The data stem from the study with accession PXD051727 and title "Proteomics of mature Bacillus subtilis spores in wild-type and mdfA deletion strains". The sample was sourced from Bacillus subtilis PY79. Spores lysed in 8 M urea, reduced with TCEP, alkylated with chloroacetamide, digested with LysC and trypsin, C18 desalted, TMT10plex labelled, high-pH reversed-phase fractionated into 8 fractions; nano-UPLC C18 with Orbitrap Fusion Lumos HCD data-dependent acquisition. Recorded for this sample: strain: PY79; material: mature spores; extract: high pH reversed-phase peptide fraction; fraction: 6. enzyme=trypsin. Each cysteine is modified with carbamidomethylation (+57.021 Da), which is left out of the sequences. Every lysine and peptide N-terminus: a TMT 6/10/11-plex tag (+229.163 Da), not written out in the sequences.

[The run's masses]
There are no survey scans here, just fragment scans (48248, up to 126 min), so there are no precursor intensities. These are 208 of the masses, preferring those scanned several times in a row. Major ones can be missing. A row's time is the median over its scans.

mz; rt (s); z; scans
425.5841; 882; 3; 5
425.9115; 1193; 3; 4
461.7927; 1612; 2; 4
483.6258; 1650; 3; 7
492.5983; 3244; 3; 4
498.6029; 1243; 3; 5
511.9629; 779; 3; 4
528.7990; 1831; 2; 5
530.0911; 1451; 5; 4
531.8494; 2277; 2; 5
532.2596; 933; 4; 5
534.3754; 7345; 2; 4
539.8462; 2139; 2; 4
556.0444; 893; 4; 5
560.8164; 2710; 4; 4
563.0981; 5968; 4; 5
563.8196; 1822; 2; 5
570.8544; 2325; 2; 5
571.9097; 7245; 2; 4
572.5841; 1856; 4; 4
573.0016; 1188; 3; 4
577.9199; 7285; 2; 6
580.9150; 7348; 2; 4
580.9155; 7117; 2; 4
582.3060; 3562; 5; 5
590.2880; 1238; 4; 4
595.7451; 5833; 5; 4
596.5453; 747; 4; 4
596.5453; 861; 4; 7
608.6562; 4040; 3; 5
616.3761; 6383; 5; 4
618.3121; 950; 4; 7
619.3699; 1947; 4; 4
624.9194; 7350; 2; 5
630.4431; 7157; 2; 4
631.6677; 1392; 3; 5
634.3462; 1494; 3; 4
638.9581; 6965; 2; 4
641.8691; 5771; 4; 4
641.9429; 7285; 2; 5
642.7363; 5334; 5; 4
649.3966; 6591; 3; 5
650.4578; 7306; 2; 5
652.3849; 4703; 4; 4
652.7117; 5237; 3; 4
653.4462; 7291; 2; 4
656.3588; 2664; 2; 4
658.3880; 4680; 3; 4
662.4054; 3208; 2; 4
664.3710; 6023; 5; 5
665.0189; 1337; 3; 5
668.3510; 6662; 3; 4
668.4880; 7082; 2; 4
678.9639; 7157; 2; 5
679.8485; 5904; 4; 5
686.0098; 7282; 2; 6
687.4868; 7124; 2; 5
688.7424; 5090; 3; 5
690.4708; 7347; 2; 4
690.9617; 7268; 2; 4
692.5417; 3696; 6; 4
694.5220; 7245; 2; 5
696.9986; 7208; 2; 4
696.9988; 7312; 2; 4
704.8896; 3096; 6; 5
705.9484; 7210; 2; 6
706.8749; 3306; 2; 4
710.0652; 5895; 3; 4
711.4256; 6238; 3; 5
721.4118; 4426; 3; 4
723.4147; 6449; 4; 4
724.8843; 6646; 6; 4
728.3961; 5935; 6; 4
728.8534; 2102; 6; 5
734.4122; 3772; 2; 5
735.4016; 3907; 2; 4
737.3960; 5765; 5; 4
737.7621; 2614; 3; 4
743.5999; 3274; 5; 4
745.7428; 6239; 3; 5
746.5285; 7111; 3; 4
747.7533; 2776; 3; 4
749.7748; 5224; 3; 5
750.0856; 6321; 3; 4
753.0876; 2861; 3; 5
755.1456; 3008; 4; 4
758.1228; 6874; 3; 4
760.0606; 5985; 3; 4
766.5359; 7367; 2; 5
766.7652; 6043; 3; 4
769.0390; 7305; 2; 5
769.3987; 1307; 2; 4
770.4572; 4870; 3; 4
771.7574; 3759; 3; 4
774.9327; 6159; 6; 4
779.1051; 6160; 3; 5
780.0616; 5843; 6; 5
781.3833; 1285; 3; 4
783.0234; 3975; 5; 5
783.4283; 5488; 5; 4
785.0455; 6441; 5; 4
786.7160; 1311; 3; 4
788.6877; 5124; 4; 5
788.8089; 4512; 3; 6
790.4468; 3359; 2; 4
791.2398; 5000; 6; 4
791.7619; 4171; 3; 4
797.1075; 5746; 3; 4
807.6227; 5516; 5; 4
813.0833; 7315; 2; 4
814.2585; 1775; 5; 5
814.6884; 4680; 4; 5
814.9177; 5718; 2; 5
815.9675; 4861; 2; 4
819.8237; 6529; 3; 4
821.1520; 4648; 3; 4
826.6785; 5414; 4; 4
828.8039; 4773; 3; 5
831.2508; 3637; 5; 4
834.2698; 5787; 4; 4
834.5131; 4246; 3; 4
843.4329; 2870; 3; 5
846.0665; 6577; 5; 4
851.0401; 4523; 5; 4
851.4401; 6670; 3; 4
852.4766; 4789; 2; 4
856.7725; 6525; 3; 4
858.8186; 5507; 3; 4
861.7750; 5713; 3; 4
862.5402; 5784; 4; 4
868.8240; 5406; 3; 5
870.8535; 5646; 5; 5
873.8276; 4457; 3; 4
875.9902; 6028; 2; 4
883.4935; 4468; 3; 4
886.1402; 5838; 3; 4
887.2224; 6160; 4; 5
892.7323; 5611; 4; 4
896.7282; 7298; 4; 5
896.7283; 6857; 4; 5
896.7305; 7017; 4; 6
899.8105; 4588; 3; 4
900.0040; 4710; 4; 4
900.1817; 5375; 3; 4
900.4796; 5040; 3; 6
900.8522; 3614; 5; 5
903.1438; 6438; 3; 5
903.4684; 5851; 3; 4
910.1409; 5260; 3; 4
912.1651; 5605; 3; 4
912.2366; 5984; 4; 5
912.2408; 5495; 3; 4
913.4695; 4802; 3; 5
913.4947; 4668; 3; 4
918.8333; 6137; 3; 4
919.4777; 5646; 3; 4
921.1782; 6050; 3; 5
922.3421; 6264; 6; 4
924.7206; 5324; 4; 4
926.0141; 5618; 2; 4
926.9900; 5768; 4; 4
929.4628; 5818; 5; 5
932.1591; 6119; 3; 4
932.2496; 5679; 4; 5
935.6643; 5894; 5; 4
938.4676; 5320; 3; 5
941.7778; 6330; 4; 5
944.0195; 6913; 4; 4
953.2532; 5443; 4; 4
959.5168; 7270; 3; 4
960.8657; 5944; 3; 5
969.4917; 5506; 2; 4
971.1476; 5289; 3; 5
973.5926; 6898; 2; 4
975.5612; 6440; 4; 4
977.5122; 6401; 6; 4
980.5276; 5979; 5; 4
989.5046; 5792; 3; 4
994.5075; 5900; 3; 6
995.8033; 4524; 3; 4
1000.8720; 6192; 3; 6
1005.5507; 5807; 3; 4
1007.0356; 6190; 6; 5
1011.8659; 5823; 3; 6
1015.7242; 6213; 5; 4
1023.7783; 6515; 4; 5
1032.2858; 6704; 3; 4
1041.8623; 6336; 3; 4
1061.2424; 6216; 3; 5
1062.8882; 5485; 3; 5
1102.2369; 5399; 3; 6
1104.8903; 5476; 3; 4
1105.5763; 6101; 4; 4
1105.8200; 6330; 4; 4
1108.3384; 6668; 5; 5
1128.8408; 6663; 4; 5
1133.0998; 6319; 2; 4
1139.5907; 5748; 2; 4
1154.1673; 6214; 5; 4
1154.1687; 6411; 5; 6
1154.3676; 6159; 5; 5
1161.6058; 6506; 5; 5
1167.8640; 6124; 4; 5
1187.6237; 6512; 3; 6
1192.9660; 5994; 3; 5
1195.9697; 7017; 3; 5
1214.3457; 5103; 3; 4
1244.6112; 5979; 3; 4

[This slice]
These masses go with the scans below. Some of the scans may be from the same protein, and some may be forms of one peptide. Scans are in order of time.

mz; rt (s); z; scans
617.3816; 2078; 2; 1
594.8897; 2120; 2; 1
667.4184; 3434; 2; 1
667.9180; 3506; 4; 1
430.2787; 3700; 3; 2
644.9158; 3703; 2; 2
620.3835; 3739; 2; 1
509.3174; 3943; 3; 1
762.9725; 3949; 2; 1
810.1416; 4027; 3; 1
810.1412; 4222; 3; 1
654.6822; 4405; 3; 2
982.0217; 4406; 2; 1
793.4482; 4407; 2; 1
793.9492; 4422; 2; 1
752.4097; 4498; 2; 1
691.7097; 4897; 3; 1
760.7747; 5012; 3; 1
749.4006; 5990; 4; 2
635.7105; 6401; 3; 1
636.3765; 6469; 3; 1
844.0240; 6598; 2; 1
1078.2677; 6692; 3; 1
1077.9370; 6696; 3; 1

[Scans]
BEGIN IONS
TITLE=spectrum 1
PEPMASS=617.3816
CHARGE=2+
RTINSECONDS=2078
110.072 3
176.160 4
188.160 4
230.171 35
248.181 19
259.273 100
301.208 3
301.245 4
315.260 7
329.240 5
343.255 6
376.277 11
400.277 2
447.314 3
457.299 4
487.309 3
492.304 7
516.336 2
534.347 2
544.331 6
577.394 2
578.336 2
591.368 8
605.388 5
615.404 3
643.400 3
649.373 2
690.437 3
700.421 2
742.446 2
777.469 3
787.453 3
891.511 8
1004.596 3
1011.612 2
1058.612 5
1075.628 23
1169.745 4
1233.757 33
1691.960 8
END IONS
Best match: INSVGSAK (prob. 0.99)
From: Dimodular nonribosomal peptide synthase (dhbF, P45745)
Interpreted peaks: {"y1": 376.277, "y2": 447.314, "y3": 534.347, "y4": 591.368, "y5": 690.437, "y6": 777.469, "y7": 891.511, "b1": 343.255, "b2": 457.299, "b3": 544.331, "b4": 643.400, "b5": 700.421, "b6": 787.453, "a1": 315.260, "a3": 516.336, "a4": 615.404, "precursor": 1233.757, "cleaved tag": 230.171}

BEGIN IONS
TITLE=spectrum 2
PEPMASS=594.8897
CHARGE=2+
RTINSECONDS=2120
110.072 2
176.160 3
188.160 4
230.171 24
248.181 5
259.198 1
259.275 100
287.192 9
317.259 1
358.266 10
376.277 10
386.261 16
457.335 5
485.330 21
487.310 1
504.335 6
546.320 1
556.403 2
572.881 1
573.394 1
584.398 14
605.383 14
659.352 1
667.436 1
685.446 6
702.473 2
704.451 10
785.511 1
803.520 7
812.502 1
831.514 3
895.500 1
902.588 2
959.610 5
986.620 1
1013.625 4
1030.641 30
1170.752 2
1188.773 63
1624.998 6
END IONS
Best match: GVVVTQK (prob. 0.99)
From: Dimodular nonribosomal peptide synthase (dhbF, P45745)
Interpreted peaks: {"y1": 376.277, "y2": 504.335, "y3": 605.383, "y4": 704.451, "y5": 803.520, "y6": 902.588, "b1": 287.192, "b2": 386.261, "b3": 485.330, "b4": 584.398, "b5": 685.446, "y2-NH3": 487.310, "y5-H2O": 785.511, "b5-H2O": 667.436, "a1": 259.198, "a2": 358.266, "a3": 457.335, "a4": 556.403, "precursor": 1188.773, "cleaved tag": 230.171}

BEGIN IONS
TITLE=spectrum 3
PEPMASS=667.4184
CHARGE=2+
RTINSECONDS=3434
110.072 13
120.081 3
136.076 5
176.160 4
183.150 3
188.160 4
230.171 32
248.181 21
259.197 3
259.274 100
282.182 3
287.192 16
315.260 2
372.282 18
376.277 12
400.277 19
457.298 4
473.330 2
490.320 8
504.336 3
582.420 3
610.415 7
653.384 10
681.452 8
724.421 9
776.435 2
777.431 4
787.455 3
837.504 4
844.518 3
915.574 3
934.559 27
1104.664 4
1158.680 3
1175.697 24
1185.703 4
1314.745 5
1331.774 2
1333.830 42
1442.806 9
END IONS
Best match: GLPLAYNK (prob. 0.99)
From: Argininosuccinate lyase (argH, O34858)
Interpreted peaks: {"y1": 376.277, "y2": 490.320, "y3": 653.384, "y4": 724.421, "y5": 837.504, "y6": 934.559, "b1": 287.192, "b2": 400.277, "b4": 610.415, "b5": 681.452, "b6": 844.518, "a1": 259.197, "a2": 372.282, "a4": 582.420, "precursor": 1333.830, "internal PLA": 282.182, "immonium Y": 136.076, "cleaved tag": 230.171}

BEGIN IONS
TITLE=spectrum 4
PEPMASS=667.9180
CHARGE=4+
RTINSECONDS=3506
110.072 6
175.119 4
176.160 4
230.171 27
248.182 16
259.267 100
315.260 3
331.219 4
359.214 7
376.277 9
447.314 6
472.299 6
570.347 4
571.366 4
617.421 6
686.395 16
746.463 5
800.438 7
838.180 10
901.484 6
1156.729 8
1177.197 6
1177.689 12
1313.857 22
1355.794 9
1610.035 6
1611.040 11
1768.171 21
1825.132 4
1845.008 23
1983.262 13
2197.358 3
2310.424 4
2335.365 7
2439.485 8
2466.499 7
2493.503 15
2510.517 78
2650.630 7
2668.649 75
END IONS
Best match: ELVDNTPKPLKEGIAK (prob. 0.99)
From: Large ribosomal subunit protein bL12 (rplL, P02394)
Interpreted peaks: {"y1": 376.277, "y2": 447.314, "y4": 617.421, "y5": 746.463, "y8": 1313.857, "y10": 1768.171, "y12": 1983.262, "y14": 2197.358, "y15": 2310.424, "b1": 359.214, "b2": 472.299, "b3": 571.366, "b4": 686.395, "b5": 800.438, "b6": 901.484, "b8": 1355.794, "a1": 331.219, "precursor": 2668.649, "cleaved tag": 230.171}

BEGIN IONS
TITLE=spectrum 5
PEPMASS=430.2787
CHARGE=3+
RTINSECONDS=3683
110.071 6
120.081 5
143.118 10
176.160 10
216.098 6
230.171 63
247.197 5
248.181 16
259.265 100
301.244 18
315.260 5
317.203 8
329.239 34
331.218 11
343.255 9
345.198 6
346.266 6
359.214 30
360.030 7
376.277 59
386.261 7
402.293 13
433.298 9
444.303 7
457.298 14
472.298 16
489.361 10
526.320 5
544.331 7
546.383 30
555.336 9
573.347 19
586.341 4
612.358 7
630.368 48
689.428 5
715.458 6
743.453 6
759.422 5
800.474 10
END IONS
Best match: EITGLGLK (prob. 0.99)
From: Large ribosomal subunit protein bL12 (rplL, P02394)
Interpreted peaks: {"y1": 376.277, "y2": 489.361, "y3": 546.383, "b1": 359.214, "b2": 472.298, "b3": 573.347, "b4": 630.368, "b5": 743.453, "b6": 800.474, "y7-NH3(2+)": 457.298, "b3-H2O": 555.336, "b4-H2O": 612.358, "a1": 331.218, "a2": 444.303, "a5": 715.458, "cleaved tag": 230.171}

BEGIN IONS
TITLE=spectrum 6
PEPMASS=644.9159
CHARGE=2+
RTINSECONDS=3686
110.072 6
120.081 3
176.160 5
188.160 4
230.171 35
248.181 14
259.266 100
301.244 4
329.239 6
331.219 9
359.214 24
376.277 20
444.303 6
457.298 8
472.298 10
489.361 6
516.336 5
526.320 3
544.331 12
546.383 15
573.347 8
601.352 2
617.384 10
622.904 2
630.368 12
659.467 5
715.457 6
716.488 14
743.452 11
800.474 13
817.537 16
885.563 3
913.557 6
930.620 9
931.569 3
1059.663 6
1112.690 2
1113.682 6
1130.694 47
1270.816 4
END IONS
Same neutral mass as scan 5, at another charge and at about the same time. Recurring here: that scan's b2, b3, b4, b5, b6, y1, y2 and y3.
Best match: EITGLGLK (prob. 0.99)
From: Large ribosomal subunit protein bL12 (rplL, P02394)
Interpreted peaks: {"y1": 376.277, "y2": 489.361, "y3": 546.383, "y4": 659.467, "y5": 716.488, "y6": 817.537, "y7": 930.620, "b1": 359.214, "b2": 472.298, "b3": 573.347, "b4": 630.368, "b5": 743.452, "b6": 800.474, "b7": 913.557, "y7-NH3(2+)": 457.298, "a1": 331.219, "a2": 444.303, "a5": 715.457, "a7": 885.563, "cleaved tag": 230.171}

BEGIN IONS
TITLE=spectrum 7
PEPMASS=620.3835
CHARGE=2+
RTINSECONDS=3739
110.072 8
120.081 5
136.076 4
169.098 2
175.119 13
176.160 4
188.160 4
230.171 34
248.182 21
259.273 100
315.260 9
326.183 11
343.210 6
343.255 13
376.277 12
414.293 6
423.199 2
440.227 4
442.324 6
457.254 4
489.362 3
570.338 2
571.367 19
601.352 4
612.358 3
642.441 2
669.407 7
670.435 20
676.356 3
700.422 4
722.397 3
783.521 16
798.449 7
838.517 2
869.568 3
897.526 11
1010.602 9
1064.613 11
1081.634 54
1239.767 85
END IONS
Best match: LVEVLNPAR (prob. 0.99)
From: Dimodular nonribosomal peptide synthase (dhbF, P45745)
Interpreted peaks: {"y1": 175.119, "y3": 343.210, "y4": 457.254, "y5": 570.338, "y6": 669.407, "y7": 798.449, "y8": 897.526, "b1": 343.255, "b2": 442.324, "b3": 571.367, "b4": 670.435, "b5": 783.521, "y3-NH3": 326.183, "y4-NH3": 440.227, "a1": 315.260, "a4": 642.441, "precursor": 1239.767, "cleaved tag": 230.171}

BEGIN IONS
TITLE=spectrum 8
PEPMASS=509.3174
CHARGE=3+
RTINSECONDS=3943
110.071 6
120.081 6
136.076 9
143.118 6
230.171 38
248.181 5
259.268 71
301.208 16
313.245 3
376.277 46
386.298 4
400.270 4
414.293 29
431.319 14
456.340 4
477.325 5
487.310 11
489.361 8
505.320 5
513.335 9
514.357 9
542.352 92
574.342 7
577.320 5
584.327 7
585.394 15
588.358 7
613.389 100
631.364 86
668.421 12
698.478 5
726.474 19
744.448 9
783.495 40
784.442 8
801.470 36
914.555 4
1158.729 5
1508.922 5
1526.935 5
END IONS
Best match: VASTYTALIK isolated at M+1 (prob. 0.80)
From: Dimodular nonribosomal peptide synthase (dhbF, P45745), if the peptide is right
Interpreted peaks: {"y1": 376.277, "y2": 489.361, "b3": 487.310, "b4": 588.358, "immonium Y": 136.076, "cleaved tag": 230.171}

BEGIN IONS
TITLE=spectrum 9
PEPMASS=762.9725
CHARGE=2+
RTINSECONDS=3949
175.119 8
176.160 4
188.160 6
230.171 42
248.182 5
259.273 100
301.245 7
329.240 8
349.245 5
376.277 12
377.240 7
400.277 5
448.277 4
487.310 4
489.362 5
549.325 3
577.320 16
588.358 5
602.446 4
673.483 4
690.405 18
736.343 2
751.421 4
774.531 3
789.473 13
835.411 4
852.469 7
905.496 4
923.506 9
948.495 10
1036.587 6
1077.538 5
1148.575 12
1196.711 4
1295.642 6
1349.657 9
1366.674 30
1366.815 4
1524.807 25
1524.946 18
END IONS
Best match: VASTYTALIK (prob. 0.99)
From: Dimodular nonribosomal peptide synthase (dhbF, P45745)
Interpreted peaks: {"y1": 376.277, "y2": 489.362, "y3": 602.446, "y4": 673.483, "y5": 774.531, "y9": 1196.711, "b1": 329.240, "b2": 400.277, "b3": 487.310, "b4": 588.358, "b5": 751.421, "b6": 852.469, "b7": 923.506, "b8": 1036.587, "b7-H2O": 905.496, "a1": 301.245, "precursor": 1524.946, "cleaved tag": 230.171}

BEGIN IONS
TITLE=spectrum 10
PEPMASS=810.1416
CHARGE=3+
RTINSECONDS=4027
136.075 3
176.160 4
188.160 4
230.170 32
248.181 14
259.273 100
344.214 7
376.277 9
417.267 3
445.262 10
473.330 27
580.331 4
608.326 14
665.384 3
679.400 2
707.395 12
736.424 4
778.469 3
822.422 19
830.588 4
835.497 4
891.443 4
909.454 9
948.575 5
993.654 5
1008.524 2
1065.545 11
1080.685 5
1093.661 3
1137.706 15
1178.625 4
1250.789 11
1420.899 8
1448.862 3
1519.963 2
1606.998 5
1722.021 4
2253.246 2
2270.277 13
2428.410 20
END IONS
Best match: NTYVN(+0.98)SVGILGSYKPK (prob. 0.99)
From: Dimodular nonribosomal peptide synthase (dhbF, P45745)
Interpreted peaks: {"y1": 376.277, "y2": 473.330, "y3": 830.588, "y4": 993.654, "y5": 1080.685, "y6": 1137.706, "y7": 1250.789, "y9": 1420.899, "y10": 1519.963, "y11": 1606.998, "y12": 1722.021, "b1": 344.214, "b2": 445.262, "b3": 608.326, "b4": 707.395, "b5": 822.422, "b6": 909.454, "b7": 1008.524, "b8": 1065.545, "b9": 1178.625, "b6-H2O": 891.443, "a2": 417.267, "a3": 580.331, "a4": 679.400, "precursor": 2428.410, "internal GSYK": 665.384, "immonium Y": 136.075, "cleaved tag": 230.170}

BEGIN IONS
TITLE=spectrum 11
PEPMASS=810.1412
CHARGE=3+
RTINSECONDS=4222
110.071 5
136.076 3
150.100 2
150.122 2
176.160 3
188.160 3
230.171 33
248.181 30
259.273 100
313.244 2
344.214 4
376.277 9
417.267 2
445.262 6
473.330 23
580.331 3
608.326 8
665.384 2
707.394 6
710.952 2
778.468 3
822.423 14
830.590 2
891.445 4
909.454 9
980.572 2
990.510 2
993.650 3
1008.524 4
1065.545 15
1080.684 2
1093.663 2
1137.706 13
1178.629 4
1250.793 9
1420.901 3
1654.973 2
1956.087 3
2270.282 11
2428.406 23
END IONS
The same precursor as scan 10, but 3 min later. The peaks in common include scan 10's y1, y2, y3, y4, y5, y6, y7 and y9.
Best match: NTYVN(+0.98)SVGILGSYKPK (prob. 0.99)
From: Dimodular nonribosomal peptide synthase (dhbF, P45745)
Interpreted peaks: {"y1": 376.277, "y2": 473.330, "y3": 830.590, "y4": 993.650, "y5": 1080.684, "y6": 1137.706, "y7": 1250.793, "y9": 1420.901, "y9(2+)": 710.952, "b1": 344.214, "b2": 445.262, "b3": 608.326, "b4": 707.394, "b5": 822.423, "b6": 909.454, "b7": 1008.524, "b8": 1065.545, "b9": 1178.629, "b14": 1956.087, "b6-H2O": 891.445, "b7-H2O": 990.510, "a2": 417.267, "a3": 580.331, "precursor": 2428.406, "internal GSYK": 665.384, "immonium Y": 136.076, "cleaved tag": 230.171}

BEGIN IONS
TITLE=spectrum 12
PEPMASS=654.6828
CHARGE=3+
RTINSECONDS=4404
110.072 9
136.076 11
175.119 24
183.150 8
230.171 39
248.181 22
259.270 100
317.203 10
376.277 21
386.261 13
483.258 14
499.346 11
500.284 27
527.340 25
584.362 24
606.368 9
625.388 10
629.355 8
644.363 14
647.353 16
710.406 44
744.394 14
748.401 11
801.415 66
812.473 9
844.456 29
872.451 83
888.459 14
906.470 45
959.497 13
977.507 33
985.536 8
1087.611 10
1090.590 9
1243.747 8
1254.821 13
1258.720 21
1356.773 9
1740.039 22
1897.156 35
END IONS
Best match: SPLGCGALAGTTFPIDR (prob. 0.99)
From: Argininosuccinate lyase (argH, O34858)
Interpreted peaks: {"y1": 175.119, "y4": 500.284, "y5": 647.353, "y6": 748.401, "y8": 906.470, "y9": 977.507, "y10": 1090.590, "b1": 317.203, "b3": 527.340, "b4": 584.362, "b5": 744.394, "b6": 801.415, "b7": 872.451, "b8": 985.536, "y4-NH3": 483.258, "y8-H2O": 888.459, "y9-H2O": 959.497, "a2": 386.261, "a3": 499.346, "a7": 844.456, "cleaved tag": 230.171}

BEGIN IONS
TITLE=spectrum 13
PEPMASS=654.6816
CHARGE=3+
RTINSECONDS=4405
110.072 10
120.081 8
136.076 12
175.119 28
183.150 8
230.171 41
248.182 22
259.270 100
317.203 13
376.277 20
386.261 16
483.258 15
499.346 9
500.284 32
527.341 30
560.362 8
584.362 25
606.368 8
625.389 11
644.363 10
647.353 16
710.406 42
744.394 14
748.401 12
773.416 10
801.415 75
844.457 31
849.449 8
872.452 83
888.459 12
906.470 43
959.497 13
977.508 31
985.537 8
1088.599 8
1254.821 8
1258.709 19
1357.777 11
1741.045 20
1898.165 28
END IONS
The same precursor as scan 12 and at about the same time. Recurring here: that scan's b7, b8, y1, y4, y5, y6, y8 and y9.
Best match: SPLGCGALAGTTFPIDR (prob. 0.99)
From: Argininosuccinate lyase (argH, O34858)
Interpreted peaks: {"y1": 175.119, "y4": 500.284, "y5": 647.353, "y6": 748.401, "y7": 849.449, "y8": 906.470, "y9": 977.508, "b1": 317.203, "b3": 527.341, "b4": 584.362, "b5": 744.394, "b6": 801.415, "b7": 872.452, "b8": 985.537, "y4-NH3": 483.258, "y8-H2O": 888.459, "y9-H2O": 959.497, "a2": 386.261, "a3": 499.346, "a6": 773.416, "a7": 844.457, "immonium F": 120.081, "cleaved tag": 230.171}

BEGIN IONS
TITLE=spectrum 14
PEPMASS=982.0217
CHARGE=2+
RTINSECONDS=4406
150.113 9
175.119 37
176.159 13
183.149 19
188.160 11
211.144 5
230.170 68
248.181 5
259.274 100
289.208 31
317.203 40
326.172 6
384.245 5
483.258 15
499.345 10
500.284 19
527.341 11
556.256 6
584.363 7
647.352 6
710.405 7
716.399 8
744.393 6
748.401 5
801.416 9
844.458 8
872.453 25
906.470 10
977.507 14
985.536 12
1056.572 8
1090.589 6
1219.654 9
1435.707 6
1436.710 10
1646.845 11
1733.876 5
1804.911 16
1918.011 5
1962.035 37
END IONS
Best match: SPLGCGALAGTTFPIDR isolated at M+1 (prob. 0.99)
From: Argininosuccinate lyase (argH, O34858)
Interpreted peaks: {"y1": 175.119, "y4": 500.284, "y5": 647.352, "y6": 748.401, "y8": 906.470, "y9": 977.507, "y10": 1090.589, "y14": 1435.707, "b1": 317.203, "b3": 527.341, "b4": 584.363, "b5": 744.393, "b6": 801.416, "b7": 872.453, "b8": 985.536, "b9": 1056.572, "y4-NH3": 483.258, "a1": 289.208, "a3": 499.345, "a5": 716.399, "a7": 844.458, "precursor": 1962.035, "internal PL-CO": 183.149, "internal PL": 211.144, "internal PID": 326.172, "internal PLGCGA": 556.256, "cleaved tag": 230.170, "y14 M+1": 1436.710}

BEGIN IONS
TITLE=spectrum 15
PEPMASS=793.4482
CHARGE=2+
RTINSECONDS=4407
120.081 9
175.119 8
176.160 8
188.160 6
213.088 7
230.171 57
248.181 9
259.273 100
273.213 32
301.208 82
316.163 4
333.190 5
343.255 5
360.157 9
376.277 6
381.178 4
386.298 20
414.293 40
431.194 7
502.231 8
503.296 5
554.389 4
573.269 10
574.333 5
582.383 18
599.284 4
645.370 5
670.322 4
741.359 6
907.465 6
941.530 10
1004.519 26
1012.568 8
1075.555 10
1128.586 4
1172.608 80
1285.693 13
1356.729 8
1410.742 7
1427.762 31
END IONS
Best match: ALPAPDFAAAVTGR (prob. 0.99)
From: Dimodular nonribosomal peptide synthase (dhbF, P45745)
Interpreted peaks: {"y1": 175.119, "y3": 333.190, "y5": 503.296, "y6": 574.333, "y7": 645.370, "y9": 907.465, "y10": 1004.519, "y11": 1075.555, "y12": 1172.608, "y13": 1285.693, "b1": 301.208, "b2": 414.293, "b4": 582.383, "b7": 941.530, "b8": 1012.568, "y3-NH3": 316.163, "a1": 273.213, "a2": 386.298, "a4": 554.389, "internal PD": 213.088, "internal PDF": 360.157, "internal PAPD": 381.178, "internal APDF": 431.194, "internal PDFAA": 502.231, "internal PDFAAA": 573.269, "internal PAPDFA": 599.284, "immonium F": 120.081, "cleaved tag": 230.171}

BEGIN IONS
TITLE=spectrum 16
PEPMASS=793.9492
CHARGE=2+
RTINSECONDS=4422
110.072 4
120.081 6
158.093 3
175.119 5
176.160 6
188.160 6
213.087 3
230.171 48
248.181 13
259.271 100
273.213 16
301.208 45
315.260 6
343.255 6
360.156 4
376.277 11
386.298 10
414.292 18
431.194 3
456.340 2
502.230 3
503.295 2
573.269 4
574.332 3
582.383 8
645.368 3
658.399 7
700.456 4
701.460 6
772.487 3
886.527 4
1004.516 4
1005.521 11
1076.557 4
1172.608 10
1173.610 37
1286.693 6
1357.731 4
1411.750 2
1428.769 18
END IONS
Best match: ALPAPDFAAAVTGR isolated at M+1 (prob. 0.99)
From: Dimodular nonribosomal peptide synthase (dhbF, P45745)
Interpreted peaks: {"y1": 175.119, "y5": 503.295, "y6": 574.332, "y7": 645.368, "y10": 1004.516, "y12": 1172.608, "b1": 301.208, "b2": 414.292, "b4": 582.383, "y1-NH3": 158.093, "a1": 273.213, "a2": 386.298, "internal PDF": 360.156, "internal APDF": 431.194, "internal PDFAA": 502.230, "internal PDFAAA": 573.269, "immonium F": 120.081, "cleaved tag": 230.171, "y10 M+1": 1005.521, "y12 M+1": 1173.610}

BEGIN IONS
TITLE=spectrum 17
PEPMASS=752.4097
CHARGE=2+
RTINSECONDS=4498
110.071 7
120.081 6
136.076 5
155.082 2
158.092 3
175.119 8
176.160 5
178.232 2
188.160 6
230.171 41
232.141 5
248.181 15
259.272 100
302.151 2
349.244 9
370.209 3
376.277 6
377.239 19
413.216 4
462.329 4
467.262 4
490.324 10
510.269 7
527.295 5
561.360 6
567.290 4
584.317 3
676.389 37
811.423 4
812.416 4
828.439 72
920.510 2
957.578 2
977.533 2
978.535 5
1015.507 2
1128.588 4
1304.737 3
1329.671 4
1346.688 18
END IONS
Best match: FIADPFGPPGTR (prob. 0.99)
From: Dimodular nonribosomal peptide synthase (dhbF, P45745)
Interpreted peaks: {"y1": 175.119, "y5": 527.295, "y6": 584.317, "y8": 828.439, "b1": 377.239, "b2": 490.324, "b3": 561.360, "b4": 676.389, "b6": 920.510, "b7": 977.533, "y1-NH3": 158.092, "y4-NH3": 413.216, "y5-NH3": 510.269, "y6-NH3": 567.290, "a1": 349.244, "a2": 462.329, "internal GP": 155.082, "internal PFG": 302.151, "immonium F": 120.081, "cleaved tag": 230.171}

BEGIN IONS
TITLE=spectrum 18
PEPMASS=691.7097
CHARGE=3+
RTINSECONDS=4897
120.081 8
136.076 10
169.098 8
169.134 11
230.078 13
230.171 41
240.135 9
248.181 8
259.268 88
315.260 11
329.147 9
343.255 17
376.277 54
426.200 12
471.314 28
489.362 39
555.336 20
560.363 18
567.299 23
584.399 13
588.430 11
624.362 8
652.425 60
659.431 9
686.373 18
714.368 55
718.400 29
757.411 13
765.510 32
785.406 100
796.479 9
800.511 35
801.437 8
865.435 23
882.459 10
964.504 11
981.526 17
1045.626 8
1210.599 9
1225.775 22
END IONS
Best match: LPDYM(+15.99)VPAAFVTM(+15.99)K (prob. 0.99)
From: Dimodular nonribosomal peptide synthase (dhbF, P45745)
Interpreted peaks: {"y1": 376.277, "y3": 624.362, "b1": 343.255, "b3": 555.336, "b4": 718.400, "b5": 865.435, "b6": 964.504, "y3-CH4SO": 560.363, "y4-CH4SO": 659.431, "y8-CH4SO": 1045.626, "b5-CH4SO": 801.437, "a1": 315.260, "internal PAA": 240.135, "immonium F": 120.081, "immonium Y": 136.076, "cleaved tag": 230.171}

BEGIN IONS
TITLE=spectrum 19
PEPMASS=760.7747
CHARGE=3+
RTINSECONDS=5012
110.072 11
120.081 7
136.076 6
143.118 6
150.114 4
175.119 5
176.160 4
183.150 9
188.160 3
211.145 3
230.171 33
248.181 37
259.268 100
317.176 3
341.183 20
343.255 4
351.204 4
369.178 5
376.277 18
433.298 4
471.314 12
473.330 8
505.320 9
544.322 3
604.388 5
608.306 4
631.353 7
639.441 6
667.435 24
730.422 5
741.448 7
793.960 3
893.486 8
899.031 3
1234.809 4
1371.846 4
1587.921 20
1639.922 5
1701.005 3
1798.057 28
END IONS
Best match: LQPVPPGVAGELYVSGAGLAR (prob. 0.90)
From: Dimodular nonribosomal peptide synthase (dhbF, P45745)
Interpreted peaks: {"y1": 175.119, "y6": 544.322, "y7": 631.353, "y8": 730.422, "y9": 893.486, "b1": 343.255, "b2": 471.314, "b4": 667.435, "a4": 639.441, "immonium Y": 136.076, "cleaved tag": 230.171}

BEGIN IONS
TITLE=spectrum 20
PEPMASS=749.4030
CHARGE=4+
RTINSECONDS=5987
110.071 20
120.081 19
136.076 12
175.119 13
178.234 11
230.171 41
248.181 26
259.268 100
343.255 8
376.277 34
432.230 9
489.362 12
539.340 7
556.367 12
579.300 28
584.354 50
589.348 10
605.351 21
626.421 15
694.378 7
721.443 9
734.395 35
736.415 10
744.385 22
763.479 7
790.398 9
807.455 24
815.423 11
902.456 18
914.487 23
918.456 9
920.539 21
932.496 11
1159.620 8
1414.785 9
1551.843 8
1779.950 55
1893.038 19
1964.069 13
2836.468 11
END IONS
Best match: LFDEPTVAGLAAHLDLAQSACPALQR isolated at M+1 (prob. 0.99)
From: Dimodular nonribosomal peptide synthase (dhbF, P45745)
Interpreted peaks: {"y1": 175.119, "y5": 584.354, "y6": 744.385, "y7": 815.423, "y8": 902.456, "b1": 343.255, "b3": 605.351, "b4": 734.395, "b6": 932.496, "b9": 1159.620, "b12": 1414.785, "b13": 1551.843, "b15": 1779.950, "b16": 1893.038, "b17": 1964.069, "b6-H2O": 914.487, "immonium H": 110.071, "immonium F": 120.081, "cleaved tag": 230.171}

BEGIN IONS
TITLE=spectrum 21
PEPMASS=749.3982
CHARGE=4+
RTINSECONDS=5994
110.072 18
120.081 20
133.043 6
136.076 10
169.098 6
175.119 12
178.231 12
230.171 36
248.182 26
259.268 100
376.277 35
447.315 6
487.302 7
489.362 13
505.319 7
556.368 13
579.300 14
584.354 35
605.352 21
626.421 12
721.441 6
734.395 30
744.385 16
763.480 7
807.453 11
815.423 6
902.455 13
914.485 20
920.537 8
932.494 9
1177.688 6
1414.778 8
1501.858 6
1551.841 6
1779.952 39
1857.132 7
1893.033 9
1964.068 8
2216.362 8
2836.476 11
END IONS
Best match: LFDEPTVAGLAAHLDLAQSACPALQR isolated at M+1 (prob. 0.98)
From: Dimodular nonribosomal peptide synthase (dhbF, P45745)
Interpreted peaks: {"y1": 175.119, "y4": 487.302, "y5": 584.354, "y6": 744.385, "y7": 815.423, "y8": 902.455, "b3": 605.352, "b4": 734.395, "b6": 932.494, "b12": 1414.778, "b13": 1551.841, "b15": 1779.952, "b16": 1893.033, "b17": 1964.068, "b6-H2O": 914.485, "internal PA": 169.098, "immonium H": 110.072, "immonium F": 120.081, "immonium C(cam)": 133.043, "cleaved tag": 230.171}

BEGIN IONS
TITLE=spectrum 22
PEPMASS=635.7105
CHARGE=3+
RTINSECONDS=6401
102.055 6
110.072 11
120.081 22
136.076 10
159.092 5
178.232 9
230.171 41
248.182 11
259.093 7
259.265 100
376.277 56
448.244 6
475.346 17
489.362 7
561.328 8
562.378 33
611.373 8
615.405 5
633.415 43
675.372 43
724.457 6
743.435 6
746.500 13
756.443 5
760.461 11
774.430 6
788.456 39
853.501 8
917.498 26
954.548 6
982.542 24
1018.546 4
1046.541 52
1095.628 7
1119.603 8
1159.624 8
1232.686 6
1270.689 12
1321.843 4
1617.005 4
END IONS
Best match: M(+15.99)ALNIEEIIASVK (prob. 0.99)
From: Large ribosomal subunit protein bL12 (rplL, P02394)
Interpreted peaks: {"y1": 376.277, "y2": 475.346, "y3": 562.378, "y4": 633.415, "y5": 746.500, "b2": 448.244, "b3": 561.328, "b4": 675.372, "b5": 788.456, "b6": 917.498, "b7": 1046.541, "b8": 1159.624, "y4-H2O": 615.405, "y12-NH3(2+)": 756.443, "b4-CH4SO": 611.373, "b5-CH4SO": 724.457, "b6-CH4SO": 853.501, "b7-CH4SO": 982.542, "b8-CH4SO": 1095.628, "a5": 760.461, "a7": 1018.546, "internal EE": 259.093, "immonium E": 102.055, "cleaved tag": 230.171}

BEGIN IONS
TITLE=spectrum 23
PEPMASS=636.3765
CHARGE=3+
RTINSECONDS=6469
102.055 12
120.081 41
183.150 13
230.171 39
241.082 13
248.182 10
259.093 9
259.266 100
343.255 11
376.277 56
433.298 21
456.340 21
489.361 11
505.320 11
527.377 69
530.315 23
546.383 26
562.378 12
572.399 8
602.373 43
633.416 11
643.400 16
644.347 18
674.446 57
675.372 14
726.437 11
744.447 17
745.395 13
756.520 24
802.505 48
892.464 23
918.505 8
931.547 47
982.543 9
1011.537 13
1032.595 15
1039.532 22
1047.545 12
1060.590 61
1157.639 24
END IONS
Best match: M(+15.99)ALNIEEIIASVK isolated at M+2 (prob. 0.40)
From: Large ribosomal subunit protein bL12 (rplL, P02394), if the peptide is right
Interpreted peaks: {"y1": 376.277, "y3": 562.378, "y4": 633.416, "b4": 675.372, "b7-CH4SO": 982.543, "immonium E": 102.055, "cleaved tag": 230.171}

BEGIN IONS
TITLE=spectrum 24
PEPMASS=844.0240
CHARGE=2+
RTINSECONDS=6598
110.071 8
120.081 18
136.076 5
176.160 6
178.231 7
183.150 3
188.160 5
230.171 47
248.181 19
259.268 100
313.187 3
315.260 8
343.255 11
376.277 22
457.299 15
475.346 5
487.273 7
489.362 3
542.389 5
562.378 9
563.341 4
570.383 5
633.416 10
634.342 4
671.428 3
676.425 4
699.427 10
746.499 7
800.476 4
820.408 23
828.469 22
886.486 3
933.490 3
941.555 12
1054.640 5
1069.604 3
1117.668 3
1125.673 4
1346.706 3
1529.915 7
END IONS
Relative to scan 22, this peptide measures about 218.08 Da lighter. Shared peaks include that scan's y1, y2, y3, y4 and y5. Shifted by that mass: scan 22's b3 to 343.255 (b1 here), b4 to 457.299 (b2 here), b5 to 570.383 (b3 here), b6 to 699.427 (b4 here), b7 to 828.469 (b5 here).
Best match: LNIEEIIASVK (prob. 0.99)
From: Large ribosomal subunit protein bL12 (rplL, P02394)
Interpreted peaks: {"y1": 376.277, "y2": 475.346, "y3": 562.378, "y4": 633.416, "y5": 746.499, "y8": 1117.668, "b1": 343.255, "b2": 457.299, "b3": 570.383, "b4": 699.427, "b5": 828.469, "b6": 941.555, "b7": 1054.640, "b8": 1125.673, "a1": 315.260, "a3": 542.389, "a4": 671.428, "a5": 800.476, "cleaved tag": 230.171}

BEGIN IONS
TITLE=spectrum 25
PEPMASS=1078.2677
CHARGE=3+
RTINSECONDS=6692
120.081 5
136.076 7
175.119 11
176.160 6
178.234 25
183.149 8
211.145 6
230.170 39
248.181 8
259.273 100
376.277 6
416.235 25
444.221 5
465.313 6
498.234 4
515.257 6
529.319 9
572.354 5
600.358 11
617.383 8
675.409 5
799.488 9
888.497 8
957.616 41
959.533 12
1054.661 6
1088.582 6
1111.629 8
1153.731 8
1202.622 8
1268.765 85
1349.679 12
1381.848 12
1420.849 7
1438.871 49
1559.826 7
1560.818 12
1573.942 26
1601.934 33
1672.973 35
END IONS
Best match: ADLAKPVDLGYAPLFNEALFIAGPDR isolated at M+1 (prob. 0.99)
From: Dimodular nonribosomal peptide synthase (dhbF, P45745)
Interpreted peaks: {"y1": 175.119, "y4": 444.221, "y5": 515.257, "y8": 888.497, "y9": 959.533, "y10": 1088.582, "y11": 1202.622, "y12": 1349.679, "y14": 1559.826, "b2": 416.235, "b3": 529.319, "b4": 600.358, "b5": 957.616, "b6": 1054.661, "b7": 1153.731, "b8": 1268.765, "b9": 1381.848, "b10": 1438.871, "b11": 1601.934, "b12": 1672.973, "y5-NH3": 498.234, "b10-H2O": 1420.849, "a11": 1573.942, "internal PL-CO": 183.149, "internal PL": 211.145, "immonium F": 120.081, "immonium Y": 136.076, "cleaved tag": 230.170, "y14 M+1": 1560.818}

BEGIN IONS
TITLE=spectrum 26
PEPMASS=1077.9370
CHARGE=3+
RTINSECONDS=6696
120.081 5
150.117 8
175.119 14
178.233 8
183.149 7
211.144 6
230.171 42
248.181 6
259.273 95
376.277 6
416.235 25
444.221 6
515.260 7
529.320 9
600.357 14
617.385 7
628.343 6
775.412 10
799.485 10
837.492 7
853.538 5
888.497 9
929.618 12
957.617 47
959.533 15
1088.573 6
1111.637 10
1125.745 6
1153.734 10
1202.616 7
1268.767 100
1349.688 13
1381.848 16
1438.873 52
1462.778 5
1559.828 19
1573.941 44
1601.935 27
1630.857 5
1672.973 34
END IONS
Best match: ADLAKPVDLGYAPLFNEALFIAGPDR (prob. 0.99)
From: Dimodular nonribosomal peptide synthase (dhbF, P45745)
Interpreted peaks: {"y1": 175.119, "y4": 444.221, "y5": 515.260, "y6": 628.343, "y7": 775.412, "y8": 888.497, "y9": 959.533, "y10": 1088.573, "y11": 1202.616, "y12": 1349.688, "y13": 1462.778, "y14": 1559.828, "y15": 1630.857, "b2": 416.235, "b3": 529.320, "b4": 600.357, "b5": 957.617, "b7": 1153.734, "b8": 1268.767, "b9": 1381.848, "b10": 1438.873, "b11": 1601.935, "b12": 1672.973, "a5": 929.618, "a7": 1125.745, "a11": 1573.941, "internal PL-CO": 183.149, "internal PL": 211.144, "immonium F": 120.081, "cleaved tag": 230.171}

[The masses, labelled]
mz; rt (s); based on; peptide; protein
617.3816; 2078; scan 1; INSVGSAK; dhbF
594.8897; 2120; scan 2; GVVVTQK; dhbF
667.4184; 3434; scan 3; GLPLAYNK; argH
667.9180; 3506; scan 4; ELVDNTPKPLKEGIAK; rplL
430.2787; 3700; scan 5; EITGLGLK; rplL
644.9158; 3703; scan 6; EITGLGLK; rplL
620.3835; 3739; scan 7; LVEVLNPAR; dhbF
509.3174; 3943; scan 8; VASTYTALIK isolated at M+1 (uncertain); dhbF, if the peptide is right
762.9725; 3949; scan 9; VASTYTALIK; dhbF
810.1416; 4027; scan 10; NTYVN(+0.98)SVGILGSYKPK; dhbF
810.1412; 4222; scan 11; NTYVN(+0.98)SVGILGSYKPK; dhbF
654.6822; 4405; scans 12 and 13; SPLGCGALAGTTFPIDR; argH
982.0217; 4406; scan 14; SPLGCGALAGTTFPIDR isolated at M+1; argH
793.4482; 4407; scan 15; ALPAPDFAAAVTGR; dhbF
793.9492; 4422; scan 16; ALPAPDFAAAVTGR isolated at M+1; dhbF
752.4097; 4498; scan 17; FIADPFGPPGTR; dhbF
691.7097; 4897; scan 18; LPDYM(+15.99)VPAAFVTM(+15.99)K; dhbF
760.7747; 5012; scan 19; LQPVPPGVAGELYVSGAGLAR; dhbF
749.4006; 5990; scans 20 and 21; LFDEPTVAGLAAHLDLAQSACPALQR isolated at M+1; dhbF
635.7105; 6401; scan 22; M(+15.99)ALNIEEIIASVK; rplL
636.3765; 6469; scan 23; M(+15.99)ALNIEEIIASVK isolated at M+2 (only a guess); rplL, if the peptide is right
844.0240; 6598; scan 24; LNIEEIIASVK; rplL
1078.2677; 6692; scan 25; ADLAKPVDLGYAPLFNEALFIAGPDR isolated at M+1; dhbF
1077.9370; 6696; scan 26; ADLAKPVDLGYAPLFNEALFIAGPDR; dhbF

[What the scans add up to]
- Scans 1, 2, 7, 9, 10, 11, 15, 16, 17, 18, 19, 20, 21, 25 and 26: 11 peptides of Dimodular nonribosomal peptide synthase (dhbF, P45745). These scans cover residues 106-131, 155-164, 621-627, 1019-1044, 1380-1388, 1421-1428, 1862-1882, 1895-1906, 1995-2008, 2022-2035 and 2295-2310 of its 2378 residues. Scan 8 may belong here too.
- Scans 3, 12, 13 and 14: 2 peptides of Argininosuccinate lyase (argH, O34858). These scans cover residues 193-209 and 312-319 of its 461 residues.
- Scans 4, 5, 6, 22 and 24: 4 peptides of Large ribosomal subunit protein bL12 (rplL, P02394). These scans cover residues 1-13, 77-84 and 88-103 of its 123 residues. Scan 23 may belong here too.